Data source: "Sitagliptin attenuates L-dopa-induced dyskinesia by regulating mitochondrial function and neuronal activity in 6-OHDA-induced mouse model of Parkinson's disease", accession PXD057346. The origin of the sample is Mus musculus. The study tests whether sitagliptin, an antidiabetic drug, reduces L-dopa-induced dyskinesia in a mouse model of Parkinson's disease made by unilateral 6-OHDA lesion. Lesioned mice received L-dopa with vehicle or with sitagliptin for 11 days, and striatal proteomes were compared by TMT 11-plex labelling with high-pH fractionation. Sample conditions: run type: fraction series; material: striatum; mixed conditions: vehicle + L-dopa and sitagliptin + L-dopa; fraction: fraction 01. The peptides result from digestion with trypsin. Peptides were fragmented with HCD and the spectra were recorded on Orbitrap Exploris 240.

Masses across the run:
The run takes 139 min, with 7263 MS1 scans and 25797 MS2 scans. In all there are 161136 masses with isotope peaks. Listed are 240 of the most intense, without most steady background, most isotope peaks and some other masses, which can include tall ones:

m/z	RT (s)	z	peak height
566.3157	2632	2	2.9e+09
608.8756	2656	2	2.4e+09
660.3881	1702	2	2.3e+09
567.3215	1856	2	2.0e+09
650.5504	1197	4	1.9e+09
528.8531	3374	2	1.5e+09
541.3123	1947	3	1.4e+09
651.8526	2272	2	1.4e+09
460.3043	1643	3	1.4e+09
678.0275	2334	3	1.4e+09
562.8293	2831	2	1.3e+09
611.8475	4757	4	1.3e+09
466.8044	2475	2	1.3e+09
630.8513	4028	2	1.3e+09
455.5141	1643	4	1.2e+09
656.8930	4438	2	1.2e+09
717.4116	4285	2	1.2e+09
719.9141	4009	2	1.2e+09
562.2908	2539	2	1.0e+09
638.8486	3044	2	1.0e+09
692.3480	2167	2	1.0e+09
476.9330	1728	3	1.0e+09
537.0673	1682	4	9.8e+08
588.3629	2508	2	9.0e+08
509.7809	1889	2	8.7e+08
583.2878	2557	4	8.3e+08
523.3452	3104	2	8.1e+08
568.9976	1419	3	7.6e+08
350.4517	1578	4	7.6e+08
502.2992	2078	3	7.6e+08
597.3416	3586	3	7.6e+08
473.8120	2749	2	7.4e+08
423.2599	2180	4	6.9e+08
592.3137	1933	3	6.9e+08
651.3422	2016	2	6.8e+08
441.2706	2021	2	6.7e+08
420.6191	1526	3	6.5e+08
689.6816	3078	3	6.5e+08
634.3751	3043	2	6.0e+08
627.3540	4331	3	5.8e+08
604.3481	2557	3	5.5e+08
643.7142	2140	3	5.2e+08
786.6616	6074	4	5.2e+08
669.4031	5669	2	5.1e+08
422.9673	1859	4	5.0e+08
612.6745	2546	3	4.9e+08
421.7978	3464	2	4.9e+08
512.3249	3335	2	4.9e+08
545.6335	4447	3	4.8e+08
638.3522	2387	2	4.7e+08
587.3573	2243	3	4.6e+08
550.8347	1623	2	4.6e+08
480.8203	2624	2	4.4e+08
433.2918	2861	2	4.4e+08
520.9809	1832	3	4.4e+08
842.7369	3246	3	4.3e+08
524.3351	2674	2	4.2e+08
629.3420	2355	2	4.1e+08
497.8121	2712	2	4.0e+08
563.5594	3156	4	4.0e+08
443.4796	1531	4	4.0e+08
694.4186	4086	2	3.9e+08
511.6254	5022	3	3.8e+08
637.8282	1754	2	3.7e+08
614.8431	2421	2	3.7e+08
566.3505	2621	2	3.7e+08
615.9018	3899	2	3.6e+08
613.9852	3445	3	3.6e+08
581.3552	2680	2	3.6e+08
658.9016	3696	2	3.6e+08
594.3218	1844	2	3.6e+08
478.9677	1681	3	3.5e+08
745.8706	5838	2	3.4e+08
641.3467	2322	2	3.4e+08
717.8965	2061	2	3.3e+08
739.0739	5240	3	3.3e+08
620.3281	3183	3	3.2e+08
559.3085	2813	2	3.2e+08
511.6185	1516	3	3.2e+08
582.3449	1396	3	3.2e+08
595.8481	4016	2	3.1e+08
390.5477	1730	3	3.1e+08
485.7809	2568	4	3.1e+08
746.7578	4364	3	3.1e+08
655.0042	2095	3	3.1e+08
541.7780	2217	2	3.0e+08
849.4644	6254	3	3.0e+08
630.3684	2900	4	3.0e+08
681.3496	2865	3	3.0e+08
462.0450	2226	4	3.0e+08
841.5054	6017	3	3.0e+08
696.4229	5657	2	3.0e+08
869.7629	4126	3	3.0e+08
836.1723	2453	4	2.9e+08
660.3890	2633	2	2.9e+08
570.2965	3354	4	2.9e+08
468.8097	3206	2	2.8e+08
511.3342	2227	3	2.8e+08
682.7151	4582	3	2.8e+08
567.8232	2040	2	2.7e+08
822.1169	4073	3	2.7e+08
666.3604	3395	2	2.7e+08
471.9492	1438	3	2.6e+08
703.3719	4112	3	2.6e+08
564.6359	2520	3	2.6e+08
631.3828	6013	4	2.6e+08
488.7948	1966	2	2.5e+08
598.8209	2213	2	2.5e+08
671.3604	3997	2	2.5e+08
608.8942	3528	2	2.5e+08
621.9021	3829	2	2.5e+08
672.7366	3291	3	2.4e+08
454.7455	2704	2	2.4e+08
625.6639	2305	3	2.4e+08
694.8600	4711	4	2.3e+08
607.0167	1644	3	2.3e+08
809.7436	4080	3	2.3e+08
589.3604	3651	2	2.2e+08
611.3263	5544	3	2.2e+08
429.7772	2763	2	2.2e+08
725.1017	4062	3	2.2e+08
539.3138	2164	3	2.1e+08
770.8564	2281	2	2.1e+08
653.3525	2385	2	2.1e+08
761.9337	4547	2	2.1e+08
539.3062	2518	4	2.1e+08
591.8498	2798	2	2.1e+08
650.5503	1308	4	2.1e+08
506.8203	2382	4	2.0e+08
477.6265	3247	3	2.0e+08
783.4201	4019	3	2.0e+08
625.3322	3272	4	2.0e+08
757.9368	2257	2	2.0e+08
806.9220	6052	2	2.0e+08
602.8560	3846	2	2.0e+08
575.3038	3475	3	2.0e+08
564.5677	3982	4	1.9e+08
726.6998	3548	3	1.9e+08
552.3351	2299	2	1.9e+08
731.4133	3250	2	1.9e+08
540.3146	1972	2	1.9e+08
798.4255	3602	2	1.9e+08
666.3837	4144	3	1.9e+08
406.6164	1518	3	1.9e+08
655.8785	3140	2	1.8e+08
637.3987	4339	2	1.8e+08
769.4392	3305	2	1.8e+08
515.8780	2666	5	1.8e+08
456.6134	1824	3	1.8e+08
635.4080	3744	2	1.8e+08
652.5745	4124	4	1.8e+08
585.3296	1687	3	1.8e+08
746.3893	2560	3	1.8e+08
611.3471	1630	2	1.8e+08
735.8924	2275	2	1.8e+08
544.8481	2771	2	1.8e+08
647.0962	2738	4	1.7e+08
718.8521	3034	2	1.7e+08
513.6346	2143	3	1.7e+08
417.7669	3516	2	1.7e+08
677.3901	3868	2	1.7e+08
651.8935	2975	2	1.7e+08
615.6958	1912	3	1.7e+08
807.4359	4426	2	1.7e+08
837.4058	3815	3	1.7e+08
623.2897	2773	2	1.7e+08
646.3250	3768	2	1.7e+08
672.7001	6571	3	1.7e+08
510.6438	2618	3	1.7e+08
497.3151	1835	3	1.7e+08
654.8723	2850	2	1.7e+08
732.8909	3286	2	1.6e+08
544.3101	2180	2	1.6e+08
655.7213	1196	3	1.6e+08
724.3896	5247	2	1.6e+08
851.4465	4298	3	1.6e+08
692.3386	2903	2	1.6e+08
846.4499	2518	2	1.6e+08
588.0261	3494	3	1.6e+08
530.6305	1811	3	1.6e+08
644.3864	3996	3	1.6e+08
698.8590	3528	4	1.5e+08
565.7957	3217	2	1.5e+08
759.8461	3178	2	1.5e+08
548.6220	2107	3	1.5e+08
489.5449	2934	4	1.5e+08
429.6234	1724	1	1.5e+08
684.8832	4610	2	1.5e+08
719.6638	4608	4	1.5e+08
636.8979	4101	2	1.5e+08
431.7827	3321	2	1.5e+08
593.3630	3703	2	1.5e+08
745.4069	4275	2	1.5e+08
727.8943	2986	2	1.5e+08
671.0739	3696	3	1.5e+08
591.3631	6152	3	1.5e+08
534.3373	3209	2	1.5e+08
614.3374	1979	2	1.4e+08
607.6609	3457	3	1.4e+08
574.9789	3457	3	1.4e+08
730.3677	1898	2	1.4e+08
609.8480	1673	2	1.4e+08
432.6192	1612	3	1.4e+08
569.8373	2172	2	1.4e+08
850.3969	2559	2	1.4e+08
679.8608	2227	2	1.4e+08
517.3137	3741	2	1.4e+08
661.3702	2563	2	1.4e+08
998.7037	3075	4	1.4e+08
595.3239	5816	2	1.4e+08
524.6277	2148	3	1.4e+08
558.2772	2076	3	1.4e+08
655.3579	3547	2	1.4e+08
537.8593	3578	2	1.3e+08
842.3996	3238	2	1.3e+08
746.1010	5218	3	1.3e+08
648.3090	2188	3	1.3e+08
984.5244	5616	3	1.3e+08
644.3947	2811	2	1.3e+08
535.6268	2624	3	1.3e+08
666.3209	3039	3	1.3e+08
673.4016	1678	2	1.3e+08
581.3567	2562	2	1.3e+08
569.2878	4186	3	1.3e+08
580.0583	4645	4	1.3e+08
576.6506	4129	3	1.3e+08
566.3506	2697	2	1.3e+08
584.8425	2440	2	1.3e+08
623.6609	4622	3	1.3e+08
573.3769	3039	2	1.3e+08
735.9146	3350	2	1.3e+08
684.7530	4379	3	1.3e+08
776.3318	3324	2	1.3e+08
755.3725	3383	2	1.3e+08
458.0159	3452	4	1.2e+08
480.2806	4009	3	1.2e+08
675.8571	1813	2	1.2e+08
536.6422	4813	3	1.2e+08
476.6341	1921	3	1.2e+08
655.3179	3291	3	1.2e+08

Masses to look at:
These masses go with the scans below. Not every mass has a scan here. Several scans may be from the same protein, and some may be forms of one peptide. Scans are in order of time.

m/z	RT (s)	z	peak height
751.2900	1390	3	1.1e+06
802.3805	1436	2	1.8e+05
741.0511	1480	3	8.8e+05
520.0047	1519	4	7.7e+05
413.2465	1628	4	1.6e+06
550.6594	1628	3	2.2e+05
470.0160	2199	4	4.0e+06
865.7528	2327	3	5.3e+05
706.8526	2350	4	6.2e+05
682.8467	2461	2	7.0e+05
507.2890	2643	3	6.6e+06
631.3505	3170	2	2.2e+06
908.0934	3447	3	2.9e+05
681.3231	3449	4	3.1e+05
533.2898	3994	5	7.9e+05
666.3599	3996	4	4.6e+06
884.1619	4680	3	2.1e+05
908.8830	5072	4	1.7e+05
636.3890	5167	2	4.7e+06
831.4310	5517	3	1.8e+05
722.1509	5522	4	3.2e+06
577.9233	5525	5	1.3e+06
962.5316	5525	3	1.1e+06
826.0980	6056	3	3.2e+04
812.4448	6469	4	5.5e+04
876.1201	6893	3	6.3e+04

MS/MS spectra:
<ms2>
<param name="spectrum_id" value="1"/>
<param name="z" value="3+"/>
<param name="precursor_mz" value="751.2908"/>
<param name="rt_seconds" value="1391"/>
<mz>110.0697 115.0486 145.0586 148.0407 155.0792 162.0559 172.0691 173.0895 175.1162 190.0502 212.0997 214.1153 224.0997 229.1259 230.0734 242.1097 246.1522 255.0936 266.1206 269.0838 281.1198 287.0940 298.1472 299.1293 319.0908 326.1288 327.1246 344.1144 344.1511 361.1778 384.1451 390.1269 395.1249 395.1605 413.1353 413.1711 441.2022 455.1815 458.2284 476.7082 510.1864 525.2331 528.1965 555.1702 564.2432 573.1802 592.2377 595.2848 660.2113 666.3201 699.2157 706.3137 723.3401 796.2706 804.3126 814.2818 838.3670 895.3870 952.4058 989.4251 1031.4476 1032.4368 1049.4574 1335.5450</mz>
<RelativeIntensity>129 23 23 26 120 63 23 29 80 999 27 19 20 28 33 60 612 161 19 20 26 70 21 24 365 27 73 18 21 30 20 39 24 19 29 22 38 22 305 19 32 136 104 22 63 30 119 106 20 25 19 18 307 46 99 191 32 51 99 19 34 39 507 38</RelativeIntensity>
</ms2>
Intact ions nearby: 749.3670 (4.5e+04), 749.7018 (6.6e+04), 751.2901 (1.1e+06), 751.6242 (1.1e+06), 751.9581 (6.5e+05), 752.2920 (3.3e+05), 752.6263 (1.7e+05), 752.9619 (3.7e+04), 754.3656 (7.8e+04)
Putative peptide: (+42.01)-M(+15.99)EAPGSGGGDGGGDPGGDGAHPDAR, probability 0.99
Labelled peaks: 175.1162 (y1), 246.1522 (y2), 361.1778 (y3), 458.2284 (y4), 595.2848 (y5), 298.1472 (y5++), 666.3201 (y6), 723.3401 (y7), 838.3670 (y8), 895.3870 (y9), 952.4058 (y10), 476.7082 (y10++), 1049.4574 (y11), 525.2331 (y11++), 1335.5450 (y15), 190.0502 (b1), 319.0908 (b2), 390.1269 (b3), 229.1259 (y2-NH3), 344.1511 (y3-NH3), 441.2022 (y4-NH3), 706.3137 (y7-NH3), 1031.4476 (y11-H2O), 1032.4368 (y11-NH3), 255.0936 (b2-CH4SO), 326.1288 (b3-CH4SO), 162.0559 (a1), 115.0486 (internal GG), 145.0586 (internal GS), 155.0792 (internal PG), 172.0691 (internal GGG), 212.0997 (internal PGG), 224.0997 (internal PGS-H2O), 230.0734 (internal GGD), 242.1097 (internal PGS), 266.1206 (internal GAH), 287.0940 (internal GGGD), 299.1293 (internal PGSG), 327.1246 (internal GGDP), 384.1451 (internal PGGDG), 413.1711 (internal PGSGGG), 455.1815 (internal PGGDGA), 110.0697 (imm. H)

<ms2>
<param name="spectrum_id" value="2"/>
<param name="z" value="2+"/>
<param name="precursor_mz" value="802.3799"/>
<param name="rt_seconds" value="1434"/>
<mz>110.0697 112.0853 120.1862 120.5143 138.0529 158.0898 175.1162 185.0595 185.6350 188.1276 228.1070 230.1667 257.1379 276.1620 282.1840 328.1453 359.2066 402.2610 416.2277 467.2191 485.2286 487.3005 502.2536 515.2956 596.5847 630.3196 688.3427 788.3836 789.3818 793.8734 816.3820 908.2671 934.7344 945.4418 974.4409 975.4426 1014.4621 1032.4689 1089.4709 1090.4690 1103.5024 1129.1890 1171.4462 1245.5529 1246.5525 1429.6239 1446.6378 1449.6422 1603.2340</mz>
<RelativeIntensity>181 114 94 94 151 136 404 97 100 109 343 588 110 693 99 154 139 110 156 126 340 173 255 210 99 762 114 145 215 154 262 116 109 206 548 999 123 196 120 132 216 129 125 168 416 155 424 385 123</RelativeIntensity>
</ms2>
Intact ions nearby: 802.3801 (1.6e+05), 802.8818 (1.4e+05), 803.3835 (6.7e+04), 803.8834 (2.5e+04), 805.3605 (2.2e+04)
Putative peptide: (+229.16)-EGVDGEQSAPETR, probability 0.99
Labelled peaks: 175.1162 (y1), 276.1620 (y2), 502.2536 (y4), 788.3836 (y7), 974.4409 (y9), 1089.4709 (y10), 1245.5529 (y12), 359.2066 (b1), 416.2277 (b2), 515.2956 (b3), 630.3196 (b4), 816.3820 (b6), 158.0898 (y1-NH3), 485.2286 (y4-NH3), 487.3005 (a3), 793.8734 (p-NH3++), 328.1453 (internal PET), 112.0853 (imm. R-NH3), 230.1667 (intact tag), 1090.4690 (y10 isotope)

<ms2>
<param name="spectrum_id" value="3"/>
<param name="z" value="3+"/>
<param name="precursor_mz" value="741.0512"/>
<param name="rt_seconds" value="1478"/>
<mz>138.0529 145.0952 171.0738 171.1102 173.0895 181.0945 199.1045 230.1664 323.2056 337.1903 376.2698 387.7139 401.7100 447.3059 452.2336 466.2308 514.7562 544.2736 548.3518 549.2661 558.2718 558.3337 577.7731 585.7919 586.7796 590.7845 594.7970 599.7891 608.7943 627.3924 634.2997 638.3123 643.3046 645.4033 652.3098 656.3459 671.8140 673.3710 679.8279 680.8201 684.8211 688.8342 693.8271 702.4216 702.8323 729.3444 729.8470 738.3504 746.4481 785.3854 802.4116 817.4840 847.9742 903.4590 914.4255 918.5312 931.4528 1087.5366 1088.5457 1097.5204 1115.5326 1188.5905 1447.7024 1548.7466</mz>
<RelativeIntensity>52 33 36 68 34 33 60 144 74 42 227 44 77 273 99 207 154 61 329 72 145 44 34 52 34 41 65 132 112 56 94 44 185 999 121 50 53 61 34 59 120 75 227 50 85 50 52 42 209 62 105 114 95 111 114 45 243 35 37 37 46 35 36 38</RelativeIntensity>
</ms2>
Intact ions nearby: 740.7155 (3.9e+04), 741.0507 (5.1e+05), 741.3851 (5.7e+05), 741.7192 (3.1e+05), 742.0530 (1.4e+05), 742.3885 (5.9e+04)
Putative peptide: (+229.16)-RSAEEEPSTSTATPTAK(+229.16), probability 0.99
Labelled peaks: 376.2698 (y1), 447.3059 (y2), 548.3518 (y3), 645.4033 (y4), 323.2056 (y4++), 746.4481 (y5), 817.4840 (y6), 918.5312 (y7), 673.3710 (b4), 337.1903 (b4++), 802.4116 (b5), 401.7100 (b5++), 931.4528 (b6), 466.2308 (b6++), 514.7562 (b7++), 1115.5326 (b8), 558.2718 (b8++), 608.7943 (b9++), 652.3098 (b10++), 702.8323 (b11++), 738.3504 (b12++), 627.3924 (y4-H2O), 656.3459 (b4-NH3), 785.3854 (b5-NH3), 914.4255 (b6-NH3), 1097.5204 (b8-H2O), 549.2661 (b8-H2O++), 599.7891 (b9-H2O++), 643.3046 (b10-H2O++), 693.8271 (b11-H2O++), 729.3444 (b12-H2O++), 903.4590 (a6), 1087.5366 (a8), 145.0952 (internal TA-CO), 171.1102 (internal TP-CO), 173.0895 (internal TA), 181.0945 (internal TP-H2O), 199.1045 (internal TP), 230.1664 (intact tag), 729.8470 (b12-H2O++ isotope), 1088.5457 (a8 isotope)

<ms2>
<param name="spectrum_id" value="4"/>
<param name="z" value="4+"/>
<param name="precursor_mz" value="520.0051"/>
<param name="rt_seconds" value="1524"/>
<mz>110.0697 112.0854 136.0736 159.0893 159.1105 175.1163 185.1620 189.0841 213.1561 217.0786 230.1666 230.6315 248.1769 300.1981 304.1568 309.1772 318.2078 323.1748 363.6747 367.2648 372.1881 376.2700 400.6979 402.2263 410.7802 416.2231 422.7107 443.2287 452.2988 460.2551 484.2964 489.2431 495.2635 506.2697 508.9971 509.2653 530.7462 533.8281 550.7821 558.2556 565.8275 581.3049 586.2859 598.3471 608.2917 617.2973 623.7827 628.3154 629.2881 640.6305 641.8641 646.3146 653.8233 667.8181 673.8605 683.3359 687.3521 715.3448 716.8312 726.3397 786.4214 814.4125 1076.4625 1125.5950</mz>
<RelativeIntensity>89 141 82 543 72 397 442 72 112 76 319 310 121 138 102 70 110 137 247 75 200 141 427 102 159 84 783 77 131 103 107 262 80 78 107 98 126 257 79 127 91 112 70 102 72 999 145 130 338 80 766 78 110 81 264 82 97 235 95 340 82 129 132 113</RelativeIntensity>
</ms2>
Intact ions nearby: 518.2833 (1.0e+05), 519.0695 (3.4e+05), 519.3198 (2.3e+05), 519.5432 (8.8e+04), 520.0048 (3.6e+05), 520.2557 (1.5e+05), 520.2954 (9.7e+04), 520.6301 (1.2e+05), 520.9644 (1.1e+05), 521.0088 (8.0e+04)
Putative peptide: (+229.16)-SGDRSVWTDTPADRER, probability 0.99
Labelled peaks: 175.1163 (y1), 304.1568 (y2), 460.2551 (y3), 230.6315 (y3++), 646.3146 (y5), 372.1881 (y6++), 422.7107 (y7++), 530.7462 (y9++), 623.7827 (y10++), 716.8312 (y12++), 489.2431 (b3), 323.1748 (b4++), 416.2231 (b6++), 509.2653 (b7++), 617.2973 (b9++), 667.8181 (b10++), 443.2287 (y3-NH3), 558.2556 (y4-NH3), 629.2881 (y5-NH3), 726.3397 (y6-NH3), 363.6747 (y6-NH3++), 628.3154 (b4-NH3), 715.3448 (b5-NH3), 814.4125 (b6-NH3), 550.7821 (b8-H2O++), 608.2917 (b9-H2O++), 189.0841 (internal TD-CO), 217.0786 (internal TD), 112.0854 (imm. R-NH3), 159.0893 (imm. W), 230.1666 (intact tag)

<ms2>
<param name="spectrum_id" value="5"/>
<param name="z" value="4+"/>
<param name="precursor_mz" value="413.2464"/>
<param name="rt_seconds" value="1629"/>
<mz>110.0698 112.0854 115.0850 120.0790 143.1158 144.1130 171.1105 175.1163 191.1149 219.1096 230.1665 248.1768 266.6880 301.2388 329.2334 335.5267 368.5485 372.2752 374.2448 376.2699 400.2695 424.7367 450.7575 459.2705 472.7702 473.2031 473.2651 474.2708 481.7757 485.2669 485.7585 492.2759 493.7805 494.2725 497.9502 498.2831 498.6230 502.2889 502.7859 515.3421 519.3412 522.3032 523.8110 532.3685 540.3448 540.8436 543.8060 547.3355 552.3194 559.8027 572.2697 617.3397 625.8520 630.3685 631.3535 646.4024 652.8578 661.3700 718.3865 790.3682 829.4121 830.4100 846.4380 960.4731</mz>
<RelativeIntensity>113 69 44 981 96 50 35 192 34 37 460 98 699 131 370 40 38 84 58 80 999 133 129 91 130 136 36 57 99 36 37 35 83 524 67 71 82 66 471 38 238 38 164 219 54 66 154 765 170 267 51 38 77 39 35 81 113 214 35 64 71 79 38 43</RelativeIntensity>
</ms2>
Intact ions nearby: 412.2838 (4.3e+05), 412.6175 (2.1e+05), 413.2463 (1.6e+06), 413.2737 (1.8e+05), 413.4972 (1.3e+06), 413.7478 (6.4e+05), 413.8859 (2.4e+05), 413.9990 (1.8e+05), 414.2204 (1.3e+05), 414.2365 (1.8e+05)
Putative peptide: (+229.16)-VAFVSGGRDK(+229.16)R, probability 0.99
Labelled peaks: 175.1163 (y1), 532.3685 (y2), 266.6880 (y2++), 459.2705 (y6++), 502.7859 (y7++), 335.5267 (y7+++), 552.3194 (y8++), 368.5485 (y8+++), 625.8520 (y9++), 661.3700 (y10++), 329.2334 (b1), 400.2695 (b2), 547.3355 (b3), 646.4024 (b4), 502.2889 (b8++), 559.8027 (b9++), 515.3421 (y2-NH3), 630.3685 (y3-NH3), 450.7575 (y6-NH3++), 494.2725 (y7-NH3++), 543.8060 (y8-NH3++), 617.3397 (y9-NH3++), 652.8578 (y10-NH3++), 493.7805 (b8-NH3++), 301.2388 (a1), 372.2752 (a2), 519.3412 (a3), 191.1149 (internal AF-CO), 219.1096 (internal AF), 112.0854 (imm. R-NH3), 120.0790 (imm. F), 230.1665 (intact tag)

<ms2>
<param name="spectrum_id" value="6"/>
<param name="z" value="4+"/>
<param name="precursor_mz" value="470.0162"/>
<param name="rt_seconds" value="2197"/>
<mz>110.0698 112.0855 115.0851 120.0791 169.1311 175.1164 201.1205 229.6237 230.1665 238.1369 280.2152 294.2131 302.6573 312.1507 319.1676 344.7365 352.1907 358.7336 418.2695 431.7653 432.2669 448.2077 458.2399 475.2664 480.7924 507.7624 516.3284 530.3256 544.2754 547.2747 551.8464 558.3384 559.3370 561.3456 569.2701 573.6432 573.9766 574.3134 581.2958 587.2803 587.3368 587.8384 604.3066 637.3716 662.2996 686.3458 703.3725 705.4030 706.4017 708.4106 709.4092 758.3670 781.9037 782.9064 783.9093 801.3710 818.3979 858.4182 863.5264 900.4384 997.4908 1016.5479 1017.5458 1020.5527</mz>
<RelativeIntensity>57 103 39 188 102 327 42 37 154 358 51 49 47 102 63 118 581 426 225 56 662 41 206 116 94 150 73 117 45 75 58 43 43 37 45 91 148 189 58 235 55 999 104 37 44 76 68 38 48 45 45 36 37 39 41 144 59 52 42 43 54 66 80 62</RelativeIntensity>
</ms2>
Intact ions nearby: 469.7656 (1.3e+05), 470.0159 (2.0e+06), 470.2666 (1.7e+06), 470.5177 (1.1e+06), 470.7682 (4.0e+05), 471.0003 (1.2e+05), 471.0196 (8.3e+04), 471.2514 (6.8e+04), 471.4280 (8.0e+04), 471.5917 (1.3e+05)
Putative peptide: (+229.16)-K(+229.16)EFPVDVEGSRR, probability 0.99
Labelled peaks: 175.1164 (y1), 475.2664 (y4), 238.1369 (y4++), 604.3066 (y5), 302.6573 (y5++), 703.3725 (y6), 352.1907 (y6++), 818.3979 (y7), 507.7624 (y9++), 581.2958 (y10++), 294.2131 (b1++), 358.7336 (b2++), 863.5264 (b3), 432.2669 (b3++), 480.7924 (b4++), 530.3256 (b5++), 587.8384 (b6++), 637.3716 (b7++), 458.2399 (y4-NH3), 229.6237 (y4-NH3++), 587.2803 (y5-NH3), 686.3458 (y6-NH3), 801.3710 (y7-NH3), 900.4384 (y8-NH3), 997.4908 (y9-NH3), 312.1507 (internal PVD), 112.0855 (imm. R-NH3), 120.0791 (imm. F), 230.1665 (intact tag)

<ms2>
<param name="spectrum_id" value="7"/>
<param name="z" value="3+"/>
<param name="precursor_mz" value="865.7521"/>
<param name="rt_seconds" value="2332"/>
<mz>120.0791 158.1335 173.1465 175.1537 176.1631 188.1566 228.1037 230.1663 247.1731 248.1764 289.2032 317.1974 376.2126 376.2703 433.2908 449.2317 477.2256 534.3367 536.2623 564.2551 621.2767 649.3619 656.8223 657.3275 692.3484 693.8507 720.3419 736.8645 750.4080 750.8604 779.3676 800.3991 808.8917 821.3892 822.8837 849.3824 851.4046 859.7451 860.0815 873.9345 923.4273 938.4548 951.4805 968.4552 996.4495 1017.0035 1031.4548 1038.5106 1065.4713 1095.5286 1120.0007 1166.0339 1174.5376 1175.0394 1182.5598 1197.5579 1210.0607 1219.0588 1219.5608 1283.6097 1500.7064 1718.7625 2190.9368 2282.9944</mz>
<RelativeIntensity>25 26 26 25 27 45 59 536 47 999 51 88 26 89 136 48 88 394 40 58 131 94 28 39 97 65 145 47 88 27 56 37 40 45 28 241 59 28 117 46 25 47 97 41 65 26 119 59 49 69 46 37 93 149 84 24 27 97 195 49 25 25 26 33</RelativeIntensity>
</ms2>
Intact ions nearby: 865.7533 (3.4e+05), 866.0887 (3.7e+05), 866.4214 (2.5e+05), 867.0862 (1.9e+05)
Putative peptide: TK(+229.16)SC(+57.02)SGVEFSTSGSSNTDTGK(+229.16), probability 0.90
Labelled peaks: 376.2703 (y1), 433.2908 (y2), 534.3367 (y3), 649.3619 (y4), 750.4080 (y5), 951.4805 (y7), 1038.5106 (y8), 1095.5286 (y9), 1182.5598 (y10), 1283.6097 (y11), 656.8223 (b10++), 1500.7064 (b12), 750.8604 (b12++), 779.3676 (b13++), 822.8837 (b14++), 923.4273 (b16++), 1031.4548 (b18++), 859.7451 (p-H2O+++), 860.0815 (p-NH3+++), 692.3484 (internal K(+229.16)SC(+57.02)S), 120.0791 (imm. F), 230.1663 (intact tag), 657.3275 (b10++ isotope)

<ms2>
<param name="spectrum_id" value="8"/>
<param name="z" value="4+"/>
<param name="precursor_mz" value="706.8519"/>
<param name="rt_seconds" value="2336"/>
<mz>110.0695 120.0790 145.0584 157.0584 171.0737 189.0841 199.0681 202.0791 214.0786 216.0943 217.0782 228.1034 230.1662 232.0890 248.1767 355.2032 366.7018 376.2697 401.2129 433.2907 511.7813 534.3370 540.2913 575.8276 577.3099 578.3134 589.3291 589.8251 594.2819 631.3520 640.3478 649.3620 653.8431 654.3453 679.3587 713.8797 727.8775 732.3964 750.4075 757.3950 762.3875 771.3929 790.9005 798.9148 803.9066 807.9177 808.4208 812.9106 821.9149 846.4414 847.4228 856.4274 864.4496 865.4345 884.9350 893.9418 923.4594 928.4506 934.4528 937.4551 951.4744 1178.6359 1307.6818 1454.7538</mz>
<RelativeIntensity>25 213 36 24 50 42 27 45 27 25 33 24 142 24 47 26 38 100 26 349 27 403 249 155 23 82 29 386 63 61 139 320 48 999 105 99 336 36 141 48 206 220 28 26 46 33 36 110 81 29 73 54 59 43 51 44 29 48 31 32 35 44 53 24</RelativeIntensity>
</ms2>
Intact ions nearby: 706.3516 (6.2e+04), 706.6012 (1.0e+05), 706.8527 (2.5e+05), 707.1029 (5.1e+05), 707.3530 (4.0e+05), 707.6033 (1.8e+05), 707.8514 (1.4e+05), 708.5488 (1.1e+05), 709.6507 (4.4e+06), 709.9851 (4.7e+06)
Relative to scan 7, the neutral mass is about 229.14 Da heavier. Shared peaks include scan 7's y1, y2, y3, y4, y5 and y7. Shifted by that mass, divided by the ion's charge: scan 7's b10++ to 771.3929, b12++ to 865.4345, b13++ to 893.9418, b14++ to 937.4551.
Putative peptide: (+229.16)-TK(+229.16)SC(+57.02)SGVEFSTSGSSNTDTGK(+229.16), probability 0.98
Labelled peaks: 376.2697 (y1), 433.2907 (y2), 534.3370 (y3), 649.3620 (y4), 750.4075 (y5), 864.4496 (y6), 951.4744 (y7), 511.7813 (b5++), 540.2913 (b6++), 1178.6359 (b7), 589.8251 (b7++), 1307.6818 (b8), 654.3453 (b8++), 1454.7538 (b9), 727.8775 (b9++), 771.3929 (b10++), 821.9149 (b11++), 865.4345 (b12++), 893.9418 (b13++), 937.4551 (b14++), 631.3520 (y4-H2O), 732.3964 (y5-H2O), 366.7018 (y5-H2O++), 846.4414 (y6-H2O), 847.4228 (y6-NH3), 934.4528 (y7-NH3), 762.3875 (b10-H2O++), 812.9106 (b11-H2O++), 856.4274 (b12-H2O++), 884.9350 (b13-H2O++), 928.4506 (b14-H2O++), 145.0584 (internal SG), 171.0737 (internal ST-H2O), 189.0841 (internal ST), 199.0681 (internal TD-H2O), 202.0791 (internal SN), 214.0786 (internal SGS-H2O), 216.0943 (internal NT), 217.0782 (internal TD), 232.0890 (internal SGS), 120.0790 (imm. F), 230.1662 (intact tag)

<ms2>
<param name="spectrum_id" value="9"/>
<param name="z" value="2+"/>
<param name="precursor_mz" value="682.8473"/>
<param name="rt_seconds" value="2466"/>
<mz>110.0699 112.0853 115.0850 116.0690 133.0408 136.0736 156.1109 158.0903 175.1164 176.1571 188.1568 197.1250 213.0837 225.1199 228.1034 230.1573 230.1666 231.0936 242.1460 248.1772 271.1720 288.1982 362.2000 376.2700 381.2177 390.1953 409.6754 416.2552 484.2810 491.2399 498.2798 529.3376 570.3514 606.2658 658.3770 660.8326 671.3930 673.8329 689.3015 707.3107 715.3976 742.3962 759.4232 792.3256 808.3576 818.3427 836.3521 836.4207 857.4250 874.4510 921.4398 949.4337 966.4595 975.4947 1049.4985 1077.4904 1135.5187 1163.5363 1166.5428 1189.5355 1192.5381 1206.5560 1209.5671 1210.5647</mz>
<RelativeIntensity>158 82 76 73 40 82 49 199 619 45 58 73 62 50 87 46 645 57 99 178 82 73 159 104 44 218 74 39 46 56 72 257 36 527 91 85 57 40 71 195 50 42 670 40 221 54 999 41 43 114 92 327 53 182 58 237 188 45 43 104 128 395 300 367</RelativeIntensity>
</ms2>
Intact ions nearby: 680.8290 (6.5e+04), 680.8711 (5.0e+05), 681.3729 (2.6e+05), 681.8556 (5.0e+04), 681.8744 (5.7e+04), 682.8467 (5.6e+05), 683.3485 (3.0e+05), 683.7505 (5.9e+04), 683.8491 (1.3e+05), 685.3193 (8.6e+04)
Putative peptide: (+229.16)-C(+57.02)TDTELQLR, probability 0.99
Labelled peaks: 175.1164 (y1), 288.1982 (y2), 416.2552 (y3), 529.3376 (y4), 658.3770 (y5), 759.4232 (y6), 874.4510 (y7), 975.4947 (y8), 390.1953 (b1), 491.2399 (b2), 606.2658 (b3), 707.3107 (b4), 836.3521 (b5), 949.4337 (b6), 1077.4904 (b7), 158.0903 (y1-NH3), 271.1720 (y2-NH3), 742.3962 (y6-NH3), 857.4250 (y7-NH3), 689.3015 (b4-H2O), 818.3427 (b5-H2O), 362.2000 (a1), 808.3576 (a5), 921.4398 (a6), 1049.4985 (a7), 673.8329 (p-H2O++), 213.0837 (internal TE-H2O), 231.0936 (internal TE), 242.1460 (internal LQ), 112.0853 (imm. R-NH3), 133.0408 (imm. C(cam)), 230.1666 (intact tag)

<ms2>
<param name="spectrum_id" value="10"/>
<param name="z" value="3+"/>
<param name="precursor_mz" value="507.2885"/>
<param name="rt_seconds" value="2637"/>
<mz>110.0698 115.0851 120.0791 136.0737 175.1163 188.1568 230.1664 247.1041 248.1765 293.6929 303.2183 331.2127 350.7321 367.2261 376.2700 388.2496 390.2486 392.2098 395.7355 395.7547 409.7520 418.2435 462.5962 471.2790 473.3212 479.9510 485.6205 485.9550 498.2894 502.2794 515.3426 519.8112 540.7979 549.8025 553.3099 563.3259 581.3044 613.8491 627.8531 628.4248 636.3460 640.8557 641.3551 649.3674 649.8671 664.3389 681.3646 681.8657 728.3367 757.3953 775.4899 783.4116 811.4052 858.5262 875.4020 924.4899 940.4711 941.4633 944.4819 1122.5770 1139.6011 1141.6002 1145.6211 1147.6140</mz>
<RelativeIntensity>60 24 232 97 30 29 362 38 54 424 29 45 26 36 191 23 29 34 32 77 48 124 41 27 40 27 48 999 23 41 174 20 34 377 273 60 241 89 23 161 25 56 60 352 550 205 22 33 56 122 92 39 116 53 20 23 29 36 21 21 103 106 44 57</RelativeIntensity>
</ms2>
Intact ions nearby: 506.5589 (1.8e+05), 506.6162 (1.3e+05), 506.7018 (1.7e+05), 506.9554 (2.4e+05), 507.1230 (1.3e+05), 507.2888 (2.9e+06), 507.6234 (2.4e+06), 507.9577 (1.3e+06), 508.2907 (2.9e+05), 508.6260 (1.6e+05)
Putative peptide: (+229.16)-TSYM(+15.99)FLRK(+229.16), probability 0.99
Labelled peaks: 376.2700 (y1), 331.2127 (b1), 418.2435 (b2), 581.3044 (b3), 728.3367 (b4), 875.4020 (b5), 515.3426 (y2-NH3), 628.4248 (y3-NH3), 775.4899 (y4-NH3), 388.2496 (y4-NH3++), 664.3389 (b4-CH4SO), 811.4052 (b5-CH4SO), 924.4899 (b6-CH4SO), 303.2183 (a1), 390.2486 (a2), 553.3099 (a3), 485.9550 (p-CH4SO+++), 120.0791 (imm. F), 136.0737 (imm. Y), 230.1664 (intact tag)

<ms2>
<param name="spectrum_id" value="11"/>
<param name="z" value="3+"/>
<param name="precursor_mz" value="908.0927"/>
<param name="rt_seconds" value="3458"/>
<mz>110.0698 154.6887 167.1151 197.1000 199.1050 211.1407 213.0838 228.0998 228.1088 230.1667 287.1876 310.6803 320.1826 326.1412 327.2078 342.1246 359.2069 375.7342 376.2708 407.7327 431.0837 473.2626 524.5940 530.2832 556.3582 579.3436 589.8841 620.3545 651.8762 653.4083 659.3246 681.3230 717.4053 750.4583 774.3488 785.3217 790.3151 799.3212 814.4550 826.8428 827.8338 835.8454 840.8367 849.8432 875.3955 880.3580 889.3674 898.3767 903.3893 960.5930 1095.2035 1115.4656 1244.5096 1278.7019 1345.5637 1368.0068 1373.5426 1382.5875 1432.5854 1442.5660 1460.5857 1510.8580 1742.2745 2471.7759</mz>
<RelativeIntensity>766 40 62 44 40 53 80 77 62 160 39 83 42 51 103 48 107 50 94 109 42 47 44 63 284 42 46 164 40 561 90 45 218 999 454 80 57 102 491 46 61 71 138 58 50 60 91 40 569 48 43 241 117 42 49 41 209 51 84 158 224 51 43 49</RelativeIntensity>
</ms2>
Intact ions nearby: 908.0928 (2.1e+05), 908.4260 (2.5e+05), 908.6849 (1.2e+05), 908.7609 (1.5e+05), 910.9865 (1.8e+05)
Putative peptide: (+229.16)-GWGEDEPDEESHTPLPPPM(+15.99)K(+229.16), probability 0.99
Labelled peaks: 376.2708 (y1), 620.3545 (y3), 310.6803 (y3++), 717.4053 (y4), 359.2069 (y4++), 814.4550 (y5), 407.7327 (y5++), 287.1876 (b1), 473.2626 (b2), 530.2832 (b3), 659.3246 (b4), 774.3488 (b5), 903.3893 (b6), 1115.4656 (b8), 1244.5096 (b9), 1373.5426 (b10), 1460.5857 (b11), 799.3212 (b12++), 849.8432 (b13++), 898.3767 (b14++), 556.3582 (y3-CH4SO), 653.4083 (y4-CH4SO), 327.2078 (y4-CH4SO++), 750.4583 (y5-CH4SO), 375.7342 (y5-CH4SO++), 960.5930 (y7-CH4SO), 1442.5660 (b11-H2O), 790.3151 (b12-H2O++), 840.8367 (b13-H2O++), 889.3674 (b14-H2O++), 875.3955 (a6), 1432.5854 (a11), 199.1050 (internal TP), 211.1407 (internal PL), 213.0838 (internal PD), 326.1412 (internal SHT), 342.1246 (internal DEP), 110.0698 (imm. H), 230.1667 (intact tag)

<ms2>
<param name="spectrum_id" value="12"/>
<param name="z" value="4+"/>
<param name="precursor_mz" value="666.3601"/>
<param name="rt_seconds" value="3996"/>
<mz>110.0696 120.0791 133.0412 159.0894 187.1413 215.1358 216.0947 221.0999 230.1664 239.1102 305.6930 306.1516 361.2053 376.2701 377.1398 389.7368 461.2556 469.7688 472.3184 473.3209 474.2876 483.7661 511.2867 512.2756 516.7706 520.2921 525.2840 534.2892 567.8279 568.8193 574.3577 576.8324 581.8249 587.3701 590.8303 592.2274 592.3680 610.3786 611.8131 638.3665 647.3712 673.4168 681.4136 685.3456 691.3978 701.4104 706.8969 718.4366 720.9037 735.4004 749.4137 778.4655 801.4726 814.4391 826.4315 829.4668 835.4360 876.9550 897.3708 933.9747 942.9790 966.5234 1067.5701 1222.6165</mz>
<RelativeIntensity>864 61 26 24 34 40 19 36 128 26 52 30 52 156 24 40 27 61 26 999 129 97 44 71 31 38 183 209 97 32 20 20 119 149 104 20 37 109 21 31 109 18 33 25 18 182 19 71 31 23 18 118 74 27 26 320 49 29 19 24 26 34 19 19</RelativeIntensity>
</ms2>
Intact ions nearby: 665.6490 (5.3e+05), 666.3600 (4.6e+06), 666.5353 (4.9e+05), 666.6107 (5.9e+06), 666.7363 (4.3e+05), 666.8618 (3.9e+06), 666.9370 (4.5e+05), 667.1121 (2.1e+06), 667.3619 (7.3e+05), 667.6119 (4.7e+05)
Putative peptide: (+229.16)-MLINQHTLLFGGDTNPAHPK(+229.16), probability 0.99
Labelled peaks: 376.2701 (y1), 473.3209 (y2), 610.3786 (y3), 305.6930 (y3++), 681.4136 (y4), 778.4655 (y5), 389.7368 (y5++), 1222.6165 (y10), 611.8131 (y10++), 685.3456 (y11++), 361.2053 (b1), 474.2876 (b2), 587.3701 (b3), 701.4104 (b4), 829.4668 (b5), 966.5234 (b6), 483.7661 (b6++), 1067.5701 (b7), 534.2892 (b7++), 590.8303 (b8++), 647.3712 (b9++), 720.9037 (b10++), 749.4137 (b11++), 835.4360 (b13++), 942.9790 (b15++), 592.3680 (y3-H2O), 525.2840 (b7-H2O++), 581.8249 (b8-H2O++), 638.3665 (b9-H2O++), 826.4315 (b13-H2O++), 876.9550 (b14-H2O++), 933.9747 (b15-H2O++), 673.4168 (a4), 801.4726 (a5), 187.1413 (internal TL-CO), 215.1358 (internal TL), 216.0947 (internal TN), 221.0999 (internal HT-H2O), 239.1102 (internal HT), 306.1516 (internal PAH), 377.1398 (internal FGGD), 110.0696 (imm. H), 120.0791 (imm. F), 230.1664 (intact tag)

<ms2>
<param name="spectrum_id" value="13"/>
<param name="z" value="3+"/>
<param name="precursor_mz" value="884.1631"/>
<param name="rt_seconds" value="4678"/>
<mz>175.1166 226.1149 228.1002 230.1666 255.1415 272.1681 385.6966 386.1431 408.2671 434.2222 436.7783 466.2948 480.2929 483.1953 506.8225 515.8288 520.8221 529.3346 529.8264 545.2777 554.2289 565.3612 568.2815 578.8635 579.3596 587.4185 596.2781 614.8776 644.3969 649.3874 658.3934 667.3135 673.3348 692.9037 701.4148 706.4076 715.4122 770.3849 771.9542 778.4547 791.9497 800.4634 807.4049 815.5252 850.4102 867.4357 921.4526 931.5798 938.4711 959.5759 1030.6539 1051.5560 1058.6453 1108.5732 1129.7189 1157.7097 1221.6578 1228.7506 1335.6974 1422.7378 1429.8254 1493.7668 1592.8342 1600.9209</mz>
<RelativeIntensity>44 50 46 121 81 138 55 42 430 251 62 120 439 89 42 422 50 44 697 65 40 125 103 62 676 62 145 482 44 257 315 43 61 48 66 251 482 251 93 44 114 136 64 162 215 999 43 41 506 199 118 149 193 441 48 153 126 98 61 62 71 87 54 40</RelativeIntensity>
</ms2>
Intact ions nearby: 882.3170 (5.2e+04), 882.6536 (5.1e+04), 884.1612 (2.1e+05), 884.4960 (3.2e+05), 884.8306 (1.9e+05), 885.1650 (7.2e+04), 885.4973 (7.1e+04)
Putative peptide: (+229.16)-K(+229.16)LDGSVVASNLGIAPPQC(+57.02)IPR, probability 0.99
Labelled peaks: 175.1166 (y1), 272.1681 (y2), 545.2777 (y4), 673.3348 (y5), 770.3849 (y6), 385.6966 (y6++), 867.4357 (y7), 434.2222 (y7++), 938.4711 (y8), 1051.5560 (y9), 1108.5732 (y10), 1221.6578 (y11), 1335.6974 (y12), 1422.7378 (y13), 1493.7668 (y14), 1592.8342 (y15), 587.4185 (b1), 815.5252 (b3), 408.2671 (b3++), 436.7783 (b4++), 959.5759 (b5), 480.2929 (b5++), 1058.6453 (b6), 529.8264 (b6++), 1157.7097 (b7), 579.3596 (b7++), 1228.7506 (b8), 614.8776 (b8++), 658.3934 (b9++), 1429.8254 (b10), 715.4122 (b10++), 771.9542 (b11++), 800.4634 (b12++), 255.1415 (y2-NH3), 850.4102 (y7-NH3), 921.4526 (y8-NH3), 520.8221 (b6-H2O++), 649.3874 (b9-H2O++), 706.4076 (b10-H2O++), 791.9497 (b12-NH3++), 931.5798 (a5), 1030.6539 (a6), 1129.7189 (a7), 226.1149 (internal PQ), 386.1431 (internal PQC(+57.02)), 483.1953 (internal PPQC(+57.02)), 596.2781 (internal PPQC(+57.02)I), 230.1666 (intact tag)

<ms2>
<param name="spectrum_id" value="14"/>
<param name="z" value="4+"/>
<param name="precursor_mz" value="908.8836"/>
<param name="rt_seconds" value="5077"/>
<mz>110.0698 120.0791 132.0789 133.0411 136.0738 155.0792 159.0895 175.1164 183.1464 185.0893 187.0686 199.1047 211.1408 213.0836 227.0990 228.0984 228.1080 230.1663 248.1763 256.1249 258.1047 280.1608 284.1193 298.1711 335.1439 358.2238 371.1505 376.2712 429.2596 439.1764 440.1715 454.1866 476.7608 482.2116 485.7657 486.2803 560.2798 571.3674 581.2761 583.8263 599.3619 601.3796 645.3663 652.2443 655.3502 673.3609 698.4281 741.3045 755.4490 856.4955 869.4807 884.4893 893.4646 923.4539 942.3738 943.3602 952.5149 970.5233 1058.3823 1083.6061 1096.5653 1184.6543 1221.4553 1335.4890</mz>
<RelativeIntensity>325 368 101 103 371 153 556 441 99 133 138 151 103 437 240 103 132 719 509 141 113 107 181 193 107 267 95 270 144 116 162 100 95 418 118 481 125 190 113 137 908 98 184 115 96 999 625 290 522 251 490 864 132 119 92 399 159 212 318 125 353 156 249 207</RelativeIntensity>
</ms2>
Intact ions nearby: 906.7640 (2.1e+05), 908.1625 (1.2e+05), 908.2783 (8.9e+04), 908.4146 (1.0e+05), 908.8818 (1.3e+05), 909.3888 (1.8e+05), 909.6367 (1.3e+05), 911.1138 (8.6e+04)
Putative peptide: (+229.16)-QAGLVGEPDPEGSSPGTSESWNYDSN(+0.98)C(+57.02)VFC(+57.02)R, probability 0.95
Labelled peaks: 175.1164 (y1), 335.1439 (y2), 482.2116 (y3), 581.2761 (y4), 741.3045 (y5), 943.3602 (y7), 1058.3823 (y8), 1221.4553 (y9), 1335.4890 (y10), 358.2238 (b1), 429.2596 (b2), 486.2803 (b3), 599.3619 (b4), 698.4281 (b5), 755.4490 (b6), 884.4893 (b7), 1096.5653 (b9), 571.3674 (a4), 856.4955 (a7), 155.0792 (internal PG), 185.0893 (internal SP), 187.0686 (internal GE), 199.1047 (internal EP-CO), 213.0836 (internal PD), 227.0990 (internal EP), 256.1249 (internal PGT), 284.1193 (internal GEP), 371.1505 (internal PEGS), 439.1764 (internal EPDP), 120.0791 (imm. F), 133.0411 (imm. C(cam)), 136.0738 (imm. Y), 159.0895 (imm. W), 230.1663 (intact tag)

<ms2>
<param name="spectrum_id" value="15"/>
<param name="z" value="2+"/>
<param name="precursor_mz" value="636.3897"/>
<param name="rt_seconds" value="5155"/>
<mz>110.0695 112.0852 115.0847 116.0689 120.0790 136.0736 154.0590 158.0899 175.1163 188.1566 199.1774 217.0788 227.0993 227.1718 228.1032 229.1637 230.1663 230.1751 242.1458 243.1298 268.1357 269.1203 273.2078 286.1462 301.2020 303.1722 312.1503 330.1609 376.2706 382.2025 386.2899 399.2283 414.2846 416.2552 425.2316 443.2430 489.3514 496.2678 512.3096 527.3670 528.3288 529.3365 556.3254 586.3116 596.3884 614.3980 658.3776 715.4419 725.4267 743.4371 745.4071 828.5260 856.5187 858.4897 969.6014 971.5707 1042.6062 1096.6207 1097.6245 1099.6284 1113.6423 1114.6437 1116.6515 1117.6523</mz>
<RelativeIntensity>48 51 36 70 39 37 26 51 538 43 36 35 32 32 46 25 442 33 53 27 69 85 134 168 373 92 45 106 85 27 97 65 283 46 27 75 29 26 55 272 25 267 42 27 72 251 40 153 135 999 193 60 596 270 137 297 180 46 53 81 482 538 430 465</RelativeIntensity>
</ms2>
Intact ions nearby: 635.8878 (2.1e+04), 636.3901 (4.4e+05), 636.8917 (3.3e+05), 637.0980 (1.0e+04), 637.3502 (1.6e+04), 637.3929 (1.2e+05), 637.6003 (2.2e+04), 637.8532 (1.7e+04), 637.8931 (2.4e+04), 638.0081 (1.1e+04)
Putative peptide: (+229.16)-AILSELLQR, probability 0.99
Labelled peaks: 175.1163 (y1), 303.1722 (y2), 416.2552 (y3), 529.3365 (y4), 658.3776 (y5), 745.4071 (y6), 858.4897 (y7), 971.5707 (y8), 301.2020 (b1), 414.2846 (b2), 527.3670 (b3), 614.3980 (b4), 743.4371 (b5), 856.5187 (b6), 969.6014 (b7), 158.0899 (y1-NH3), 286.1462 (y2-NH3), 399.2283 (y3-NH3), 512.3096 (y4-NH3), 596.3884 (b4-H2O), 725.4267 (b5-H2O), 273.2078 (a1), 386.2899 (a2), 715.4419 (a5), 828.5260 (a6), 199.1774 (internal IL-CO), 217.0788 (internal SE), 227.1718 (internal IL), 242.1458 (internal LQ), 243.1298 (internal EL), 312.1503 (internal LSE-H2O), 330.1609 (internal LSE), 443.2430 (internal ILSE), 112.0852 (imm. R-NH3), 230.1663 (intact tag)

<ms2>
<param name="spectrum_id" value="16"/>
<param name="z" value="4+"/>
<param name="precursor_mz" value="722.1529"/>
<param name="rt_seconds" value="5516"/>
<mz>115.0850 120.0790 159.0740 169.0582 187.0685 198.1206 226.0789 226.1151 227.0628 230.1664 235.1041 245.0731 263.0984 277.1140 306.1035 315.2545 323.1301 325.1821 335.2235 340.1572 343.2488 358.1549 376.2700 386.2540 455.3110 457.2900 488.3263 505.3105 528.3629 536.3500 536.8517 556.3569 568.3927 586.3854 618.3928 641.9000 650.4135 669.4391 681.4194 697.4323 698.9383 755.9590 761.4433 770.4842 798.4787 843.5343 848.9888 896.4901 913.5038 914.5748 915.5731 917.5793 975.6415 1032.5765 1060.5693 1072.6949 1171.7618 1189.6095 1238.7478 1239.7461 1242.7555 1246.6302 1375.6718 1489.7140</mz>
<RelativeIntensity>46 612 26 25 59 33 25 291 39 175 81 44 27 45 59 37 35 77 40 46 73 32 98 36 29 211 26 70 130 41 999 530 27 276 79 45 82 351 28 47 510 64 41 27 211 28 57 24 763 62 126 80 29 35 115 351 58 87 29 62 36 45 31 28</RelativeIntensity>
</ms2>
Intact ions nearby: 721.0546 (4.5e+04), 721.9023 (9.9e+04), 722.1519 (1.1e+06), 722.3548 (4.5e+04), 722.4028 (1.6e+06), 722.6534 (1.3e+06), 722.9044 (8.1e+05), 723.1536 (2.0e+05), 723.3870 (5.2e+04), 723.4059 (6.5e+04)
Putative peptide: (+229.16)-INVLEDFEGENPQVPK(+229.16)LEK(+229.16), probability 0.99
Labelled peaks: 376.2700 (y1), 505.3105 (y2), 618.3928 (y3), 975.6415 (y4), 488.3263 (y4++), 1072.6949 (y5), 536.8517 (y5++), 1171.7618 (y6), 586.3854 (y6++), 650.4135 (y7++), 698.9383 (y8++), 755.9590 (y9++), 848.9888 (y11++), 343.2488 (b1), 457.2900 (b2), 556.3569 (b3), 669.4391 (b4), 798.4787 (b5), 913.5038 (b6), 1060.5693 (b7), 1189.6095 (b8), 1246.6302 (b9), 1375.6718 (b10), 1489.7140 (b11), 641.9000 (y7-NH3++), 315.2545 (a1), 528.3629 (a3), 770.4842 (a5), 1032.5765 (a7), 159.0740 (internal EG-CO), 169.0582 (internal EG-H2O), 187.0685 (internal EG), 198.1206 (internal PQ-CO), 226.1151 (internal PQ), 227.0628 (internal ED-H2O), 235.1041 (internal DF-CO), 245.0731 (internal ED), 263.0984 (internal DF), 277.1140 (internal FE), 325.1821 (internal PQV), 340.1572 (internal NPQ), 358.1549 (internal LED), 455.3110 (internal PK(+229.16)), 568.3927 (internal PK(+229.16)L), 697.4323 (internal PK(+229.16)LE), 120.0790 (imm. F), 230.1664 (intact tag)

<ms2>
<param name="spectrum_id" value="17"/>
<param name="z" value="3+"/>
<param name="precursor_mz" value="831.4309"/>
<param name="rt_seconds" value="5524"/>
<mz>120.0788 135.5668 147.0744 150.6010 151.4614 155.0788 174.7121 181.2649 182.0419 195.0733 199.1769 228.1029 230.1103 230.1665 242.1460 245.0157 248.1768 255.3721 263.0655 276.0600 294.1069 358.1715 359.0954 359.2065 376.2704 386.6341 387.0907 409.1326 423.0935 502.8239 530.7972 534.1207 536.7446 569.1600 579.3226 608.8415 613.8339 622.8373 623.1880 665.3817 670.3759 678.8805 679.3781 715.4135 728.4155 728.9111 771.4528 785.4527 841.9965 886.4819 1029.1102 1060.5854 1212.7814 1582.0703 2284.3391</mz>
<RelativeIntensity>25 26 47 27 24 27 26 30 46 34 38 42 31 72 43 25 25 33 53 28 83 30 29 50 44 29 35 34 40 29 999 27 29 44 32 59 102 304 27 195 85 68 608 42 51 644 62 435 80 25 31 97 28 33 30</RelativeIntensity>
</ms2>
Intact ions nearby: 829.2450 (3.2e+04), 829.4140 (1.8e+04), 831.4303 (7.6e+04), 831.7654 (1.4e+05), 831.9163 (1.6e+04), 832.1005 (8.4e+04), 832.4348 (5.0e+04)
Putative peptide: (+229.16)-EAAK(+229.16)SDPSIVLLLQC(+57.02)DM(+15.99)Q, probability 0.99
Labelled peaks: 147.0744 (y1), 294.1069 (y2), 409.1326 (y3), 569.1600 (y4), 359.2065 (b1), 1060.5854 (b6), 530.7972 (b6++), 579.3226 (b7++), 622.8373 (b8++), 679.3781 (b9++), 728.9111 (b10++), 785.4527 (b11++), 841.9965 (b12++), 230.1103 (y2-CH4SO), 613.8339 (b8-H2O++), 670.3759 (b9-H2O++), 242.1460 (internal LQ), 263.0655 (internal DM(+15.99)), 276.0600 (internal C(+57.02)D), 423.0935 (internal C(+57.02)DM(+15.99)), 230.1665 (intact tag)

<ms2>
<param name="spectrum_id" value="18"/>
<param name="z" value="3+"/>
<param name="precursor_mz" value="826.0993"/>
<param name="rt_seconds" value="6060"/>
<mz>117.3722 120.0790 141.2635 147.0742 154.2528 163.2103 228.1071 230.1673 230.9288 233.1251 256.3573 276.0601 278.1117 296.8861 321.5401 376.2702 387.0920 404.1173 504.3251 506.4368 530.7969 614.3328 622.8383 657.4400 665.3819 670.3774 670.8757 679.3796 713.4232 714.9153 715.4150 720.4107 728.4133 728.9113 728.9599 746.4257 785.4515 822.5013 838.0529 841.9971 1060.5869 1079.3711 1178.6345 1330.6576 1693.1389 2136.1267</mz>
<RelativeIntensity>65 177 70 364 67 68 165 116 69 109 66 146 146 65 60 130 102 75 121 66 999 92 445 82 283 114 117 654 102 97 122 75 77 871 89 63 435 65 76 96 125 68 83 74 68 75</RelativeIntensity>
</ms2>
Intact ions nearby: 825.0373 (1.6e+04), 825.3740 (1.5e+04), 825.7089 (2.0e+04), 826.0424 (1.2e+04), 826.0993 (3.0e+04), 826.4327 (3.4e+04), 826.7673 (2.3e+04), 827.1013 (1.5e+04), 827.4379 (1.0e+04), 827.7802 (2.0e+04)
Relative to scan 17, the neutral mass is about 15.99 Da lighter. The peaks in common include that scan's b6, b6++, b8++, b9++, b10++, b11++, b12++ and y1. Moved by the same mass: that scan's y2 to 278.1117.
Putative peptide: (+229.16)-EAAK(+229.16)SDPSIVLLLQC(+57.02)DMQ, probability 0.90
Labelled peaks: 147.0742 (y1), 278.1117 (y2), 1060.5869 (b6), 530.7969 (b6++), 622.8383 (b8++), 679.3796 (b9++), 728.9113 (b10++), 785.4515 (b11++), 841.9971 (b12++), 670.3774 (b9-H2O++), 276.0601 (internal C(+57.02)D), 404.1173 (internal QC(+57.02)D), 230.1673 (intact tag), 670.8757 (b9-H2O++ isotope)

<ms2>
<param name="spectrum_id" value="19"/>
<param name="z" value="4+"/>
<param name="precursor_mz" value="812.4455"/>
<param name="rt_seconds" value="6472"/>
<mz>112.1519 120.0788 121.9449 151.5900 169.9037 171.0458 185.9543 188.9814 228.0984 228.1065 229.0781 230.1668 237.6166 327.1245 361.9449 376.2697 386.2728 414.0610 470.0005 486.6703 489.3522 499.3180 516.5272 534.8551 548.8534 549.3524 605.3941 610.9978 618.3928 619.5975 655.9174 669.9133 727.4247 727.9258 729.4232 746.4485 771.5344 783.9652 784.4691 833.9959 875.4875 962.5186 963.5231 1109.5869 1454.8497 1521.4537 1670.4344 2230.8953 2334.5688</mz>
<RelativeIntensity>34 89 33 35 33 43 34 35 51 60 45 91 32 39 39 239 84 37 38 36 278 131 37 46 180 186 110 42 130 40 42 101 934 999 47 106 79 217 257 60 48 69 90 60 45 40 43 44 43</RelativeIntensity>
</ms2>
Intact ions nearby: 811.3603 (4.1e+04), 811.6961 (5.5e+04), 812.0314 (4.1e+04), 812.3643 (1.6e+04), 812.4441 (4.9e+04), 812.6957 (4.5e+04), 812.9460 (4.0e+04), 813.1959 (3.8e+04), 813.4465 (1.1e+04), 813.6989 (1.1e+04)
Putative peptide: (+229.16)-K(+229.16)LAPEVLEDLVQNTEFSEQELK(+229.16), probability 0.99
Labelled peaks: 376.2697 (y1), 489.3522 (y2), 618.3928 (y3), 746.4485 (y4), 875.4875 (y5), 962.5186 (y6), 1109.5869 (y7), 771.5344 (b3), 386.2728 (b3++), 499.3180 (b5++), 548.8534 (b6++), 605.3941 (b7++), 669.9133 (b8++), 727.4247 (b9++), 783.9652 (b10++), 729.4232 (y4-NH3), 120.0788 (imm. F), 230.1668 (intact tag), 549.3524 (b6++ isotope), 727.9258 (b9++ isotope), 784.4691 (b10++ isotope)

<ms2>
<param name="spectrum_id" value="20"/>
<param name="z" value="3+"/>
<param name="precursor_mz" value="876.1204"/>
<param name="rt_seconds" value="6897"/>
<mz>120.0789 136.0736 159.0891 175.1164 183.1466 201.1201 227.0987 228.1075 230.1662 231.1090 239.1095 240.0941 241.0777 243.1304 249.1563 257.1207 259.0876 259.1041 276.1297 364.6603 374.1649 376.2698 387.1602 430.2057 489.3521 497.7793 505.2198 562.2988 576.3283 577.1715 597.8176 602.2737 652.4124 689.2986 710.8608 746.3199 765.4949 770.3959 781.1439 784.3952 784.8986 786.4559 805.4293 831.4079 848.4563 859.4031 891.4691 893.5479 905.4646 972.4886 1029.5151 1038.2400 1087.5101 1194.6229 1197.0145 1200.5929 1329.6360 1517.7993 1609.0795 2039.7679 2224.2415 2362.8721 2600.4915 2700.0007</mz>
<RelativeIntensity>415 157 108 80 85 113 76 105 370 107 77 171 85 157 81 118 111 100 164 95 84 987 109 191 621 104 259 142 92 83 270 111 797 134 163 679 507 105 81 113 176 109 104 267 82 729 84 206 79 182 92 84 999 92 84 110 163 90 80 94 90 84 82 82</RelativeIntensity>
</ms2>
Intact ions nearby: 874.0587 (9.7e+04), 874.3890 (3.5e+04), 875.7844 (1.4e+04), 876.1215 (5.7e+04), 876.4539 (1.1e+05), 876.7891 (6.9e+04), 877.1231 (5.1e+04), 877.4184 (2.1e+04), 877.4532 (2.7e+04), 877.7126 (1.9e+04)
Putative peptide: (+229.16)-DC(+57.02)PSGILN(+0.98)LEEFQQLYIK(+229.16), probability 0.99
Labelled peaks: 376.2698 (y1), 489.3521 (y2), 652.4124 (y3), 765.4949 (y4), 893.5479 (y5), 505.2198 (b2), 602.2737 (b3), 689.2986 (b4), 746.3199 (b5), 859.4031 (b6), 972.4886 (b7), 1087.5101 (b8), 1200.5929 (b9), 1329.6360 (b10), 576.3283 (y7-NH3++), 831.4079 (a6), 241.0777 (internal EE-H2O), 243.1304 (internal LE), 257.1207 (internal QQ), 259.0876 (internal EE), 276.1297 (internal FQ), 120.0789 (imm. F), 136.0736 (imm. Y), 230.1662 (intact tag)

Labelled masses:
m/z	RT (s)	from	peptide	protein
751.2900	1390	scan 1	(+42.01)-M(+15.99)EAPGSGGGDGGGDPGGDGAHPDAR	Prex1
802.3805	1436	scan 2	(+229.16)-EGVDGEQSAPETR	Sash1
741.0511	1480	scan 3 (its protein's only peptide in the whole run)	(+229.16)-RSAEEEPSTSTATPTAK(+229.16)	Ppil2 (rests on one peptide)
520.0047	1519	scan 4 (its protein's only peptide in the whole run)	(+229.16)-SGDRSVWTDTPADRER	Gpalpp1 (rests on one peptide)
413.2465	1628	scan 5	(+229.16)-VAFVSGGRDK(+229.16)R	Kalrn
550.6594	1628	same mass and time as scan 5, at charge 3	(+229.16)-VAFVSGGRDK(+229.16)R	Kalrn
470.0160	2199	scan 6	(+229.16)-K(+229.16)EFPVDVEGSRR	Kalrn
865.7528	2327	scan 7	TK(+229.16)SC(+57.02)SGVEFSTSGSSNTDTGK(+229.16)	Vdac2
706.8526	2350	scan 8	(+229.16)-TK(+229.16)SC(+57.02)SGVEFSTSGSSNTDTGK(+229.16)	Vdac2
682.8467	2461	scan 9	(+229.16)-C(+57.02)TDTELQLR	Prex1
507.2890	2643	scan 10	(+229.16)-TSYM(+15.99)FLRK(+229.16)	Pdk3
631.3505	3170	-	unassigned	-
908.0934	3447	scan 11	(+229.16)-GWGEDEPDEESHTPLPPPM(+15.99)K(+229.16)	Kalrn
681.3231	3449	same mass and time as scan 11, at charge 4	(+229.16)-GWGEDEPDEESHTPLPPPM(+15.99)K(+229.16)	Kalrn
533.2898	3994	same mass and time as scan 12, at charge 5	(+229.16)-MLINQHTLLFGGDTNPAHPK(+229.16)	Pdk3
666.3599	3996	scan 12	(+229.16)-MLINQHTLLFGGDTNPAHPK(+229.16)	Pdk3
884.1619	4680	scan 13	(+229.16)-K(+229.16)LDGSVVASNLGIAPPQC(+57.02)IPR	Sash1
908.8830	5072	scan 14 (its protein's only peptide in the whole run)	(+229.16)-QAGLVGEPDPEGSSPGTSESWNYDSN(+0.98)C(+57.02)VFC(+57.02)R	Hint3 (rests on one peptide)
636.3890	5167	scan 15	(+229.16)-AILSELLQR	Kalrn
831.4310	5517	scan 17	(+229.16)-EAAK(+229.16)SDPSIVLLLQC(+57.02)DM(+15.99)Q	Hpcal4
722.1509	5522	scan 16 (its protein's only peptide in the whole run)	(+229.16)-INVLEDFEGENPQVPK(+229.16)LEK(+229.16)	Efna3 (rests on one peptide)
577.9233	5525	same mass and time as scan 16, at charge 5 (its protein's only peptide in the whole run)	(+229.16)-INVLEDFEGENPQVPK(+229.16)LEK(+229.16)	Efna3 (rests on one peptide)
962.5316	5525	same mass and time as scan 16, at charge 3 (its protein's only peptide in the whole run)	(+229.16)-INVLEDFEGENPQVPK(+229.16)LEK(+229.16)	Efna3 (rests on one peptide)
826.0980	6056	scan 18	(+229.16)-EAAK(+229.16)SDPSIVLLLQC(+57.02)DMQ	Hpcal4
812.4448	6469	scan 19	(+229.16)-K(+229.16)LAPEVLEDLVQNTEFSEQELK(+229.16)	Hpcal4
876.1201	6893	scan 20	(+229.16)-DC(+57.02)PSGILN(+0.98)LEEFQQLYIK(+229.16)	Hpcal4

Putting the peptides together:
- Scans 1 and 9: 2 peptides of Phosphatidylinositol 3,4,5-trisphosphate-dependent Rac exchanger 1 protein (Prex1, Q69ZK0). These scans cover residues 1-25 and 1305-1313 of its 1650 residues.
- Scans 2 and 13: 2 peptides of SAM and SH3 domain-containing protein 1 (Sash1, P59808). These scans cover residues 901-921 and 954-966 of its 1230 residues.
- Scans 5, 6, 11 and 15: 4 peptides of Kalirin (Kalrn, A2CG49). These scans cover residues 25-35, 196-207, 1076-1084 and 1797-1816 of its 2964 residues.
- Scans 10 and 12: 2 peptides of [Pyruvate dehydrogenase (acetyl-transferring)] kinase isozyme 3, mitochondrial (Pdk3, Q922H2). These scans cover residues 44-51 and 163-182 of its 415 residues.
- Scans 17, 18, 19 and 20: 3 peptides of Hippocalcin-like protein 4 (Hpcal4, Q8BGZ1). These scans cover residues 7-28, 37-54 and 173-190 of its 191 residues.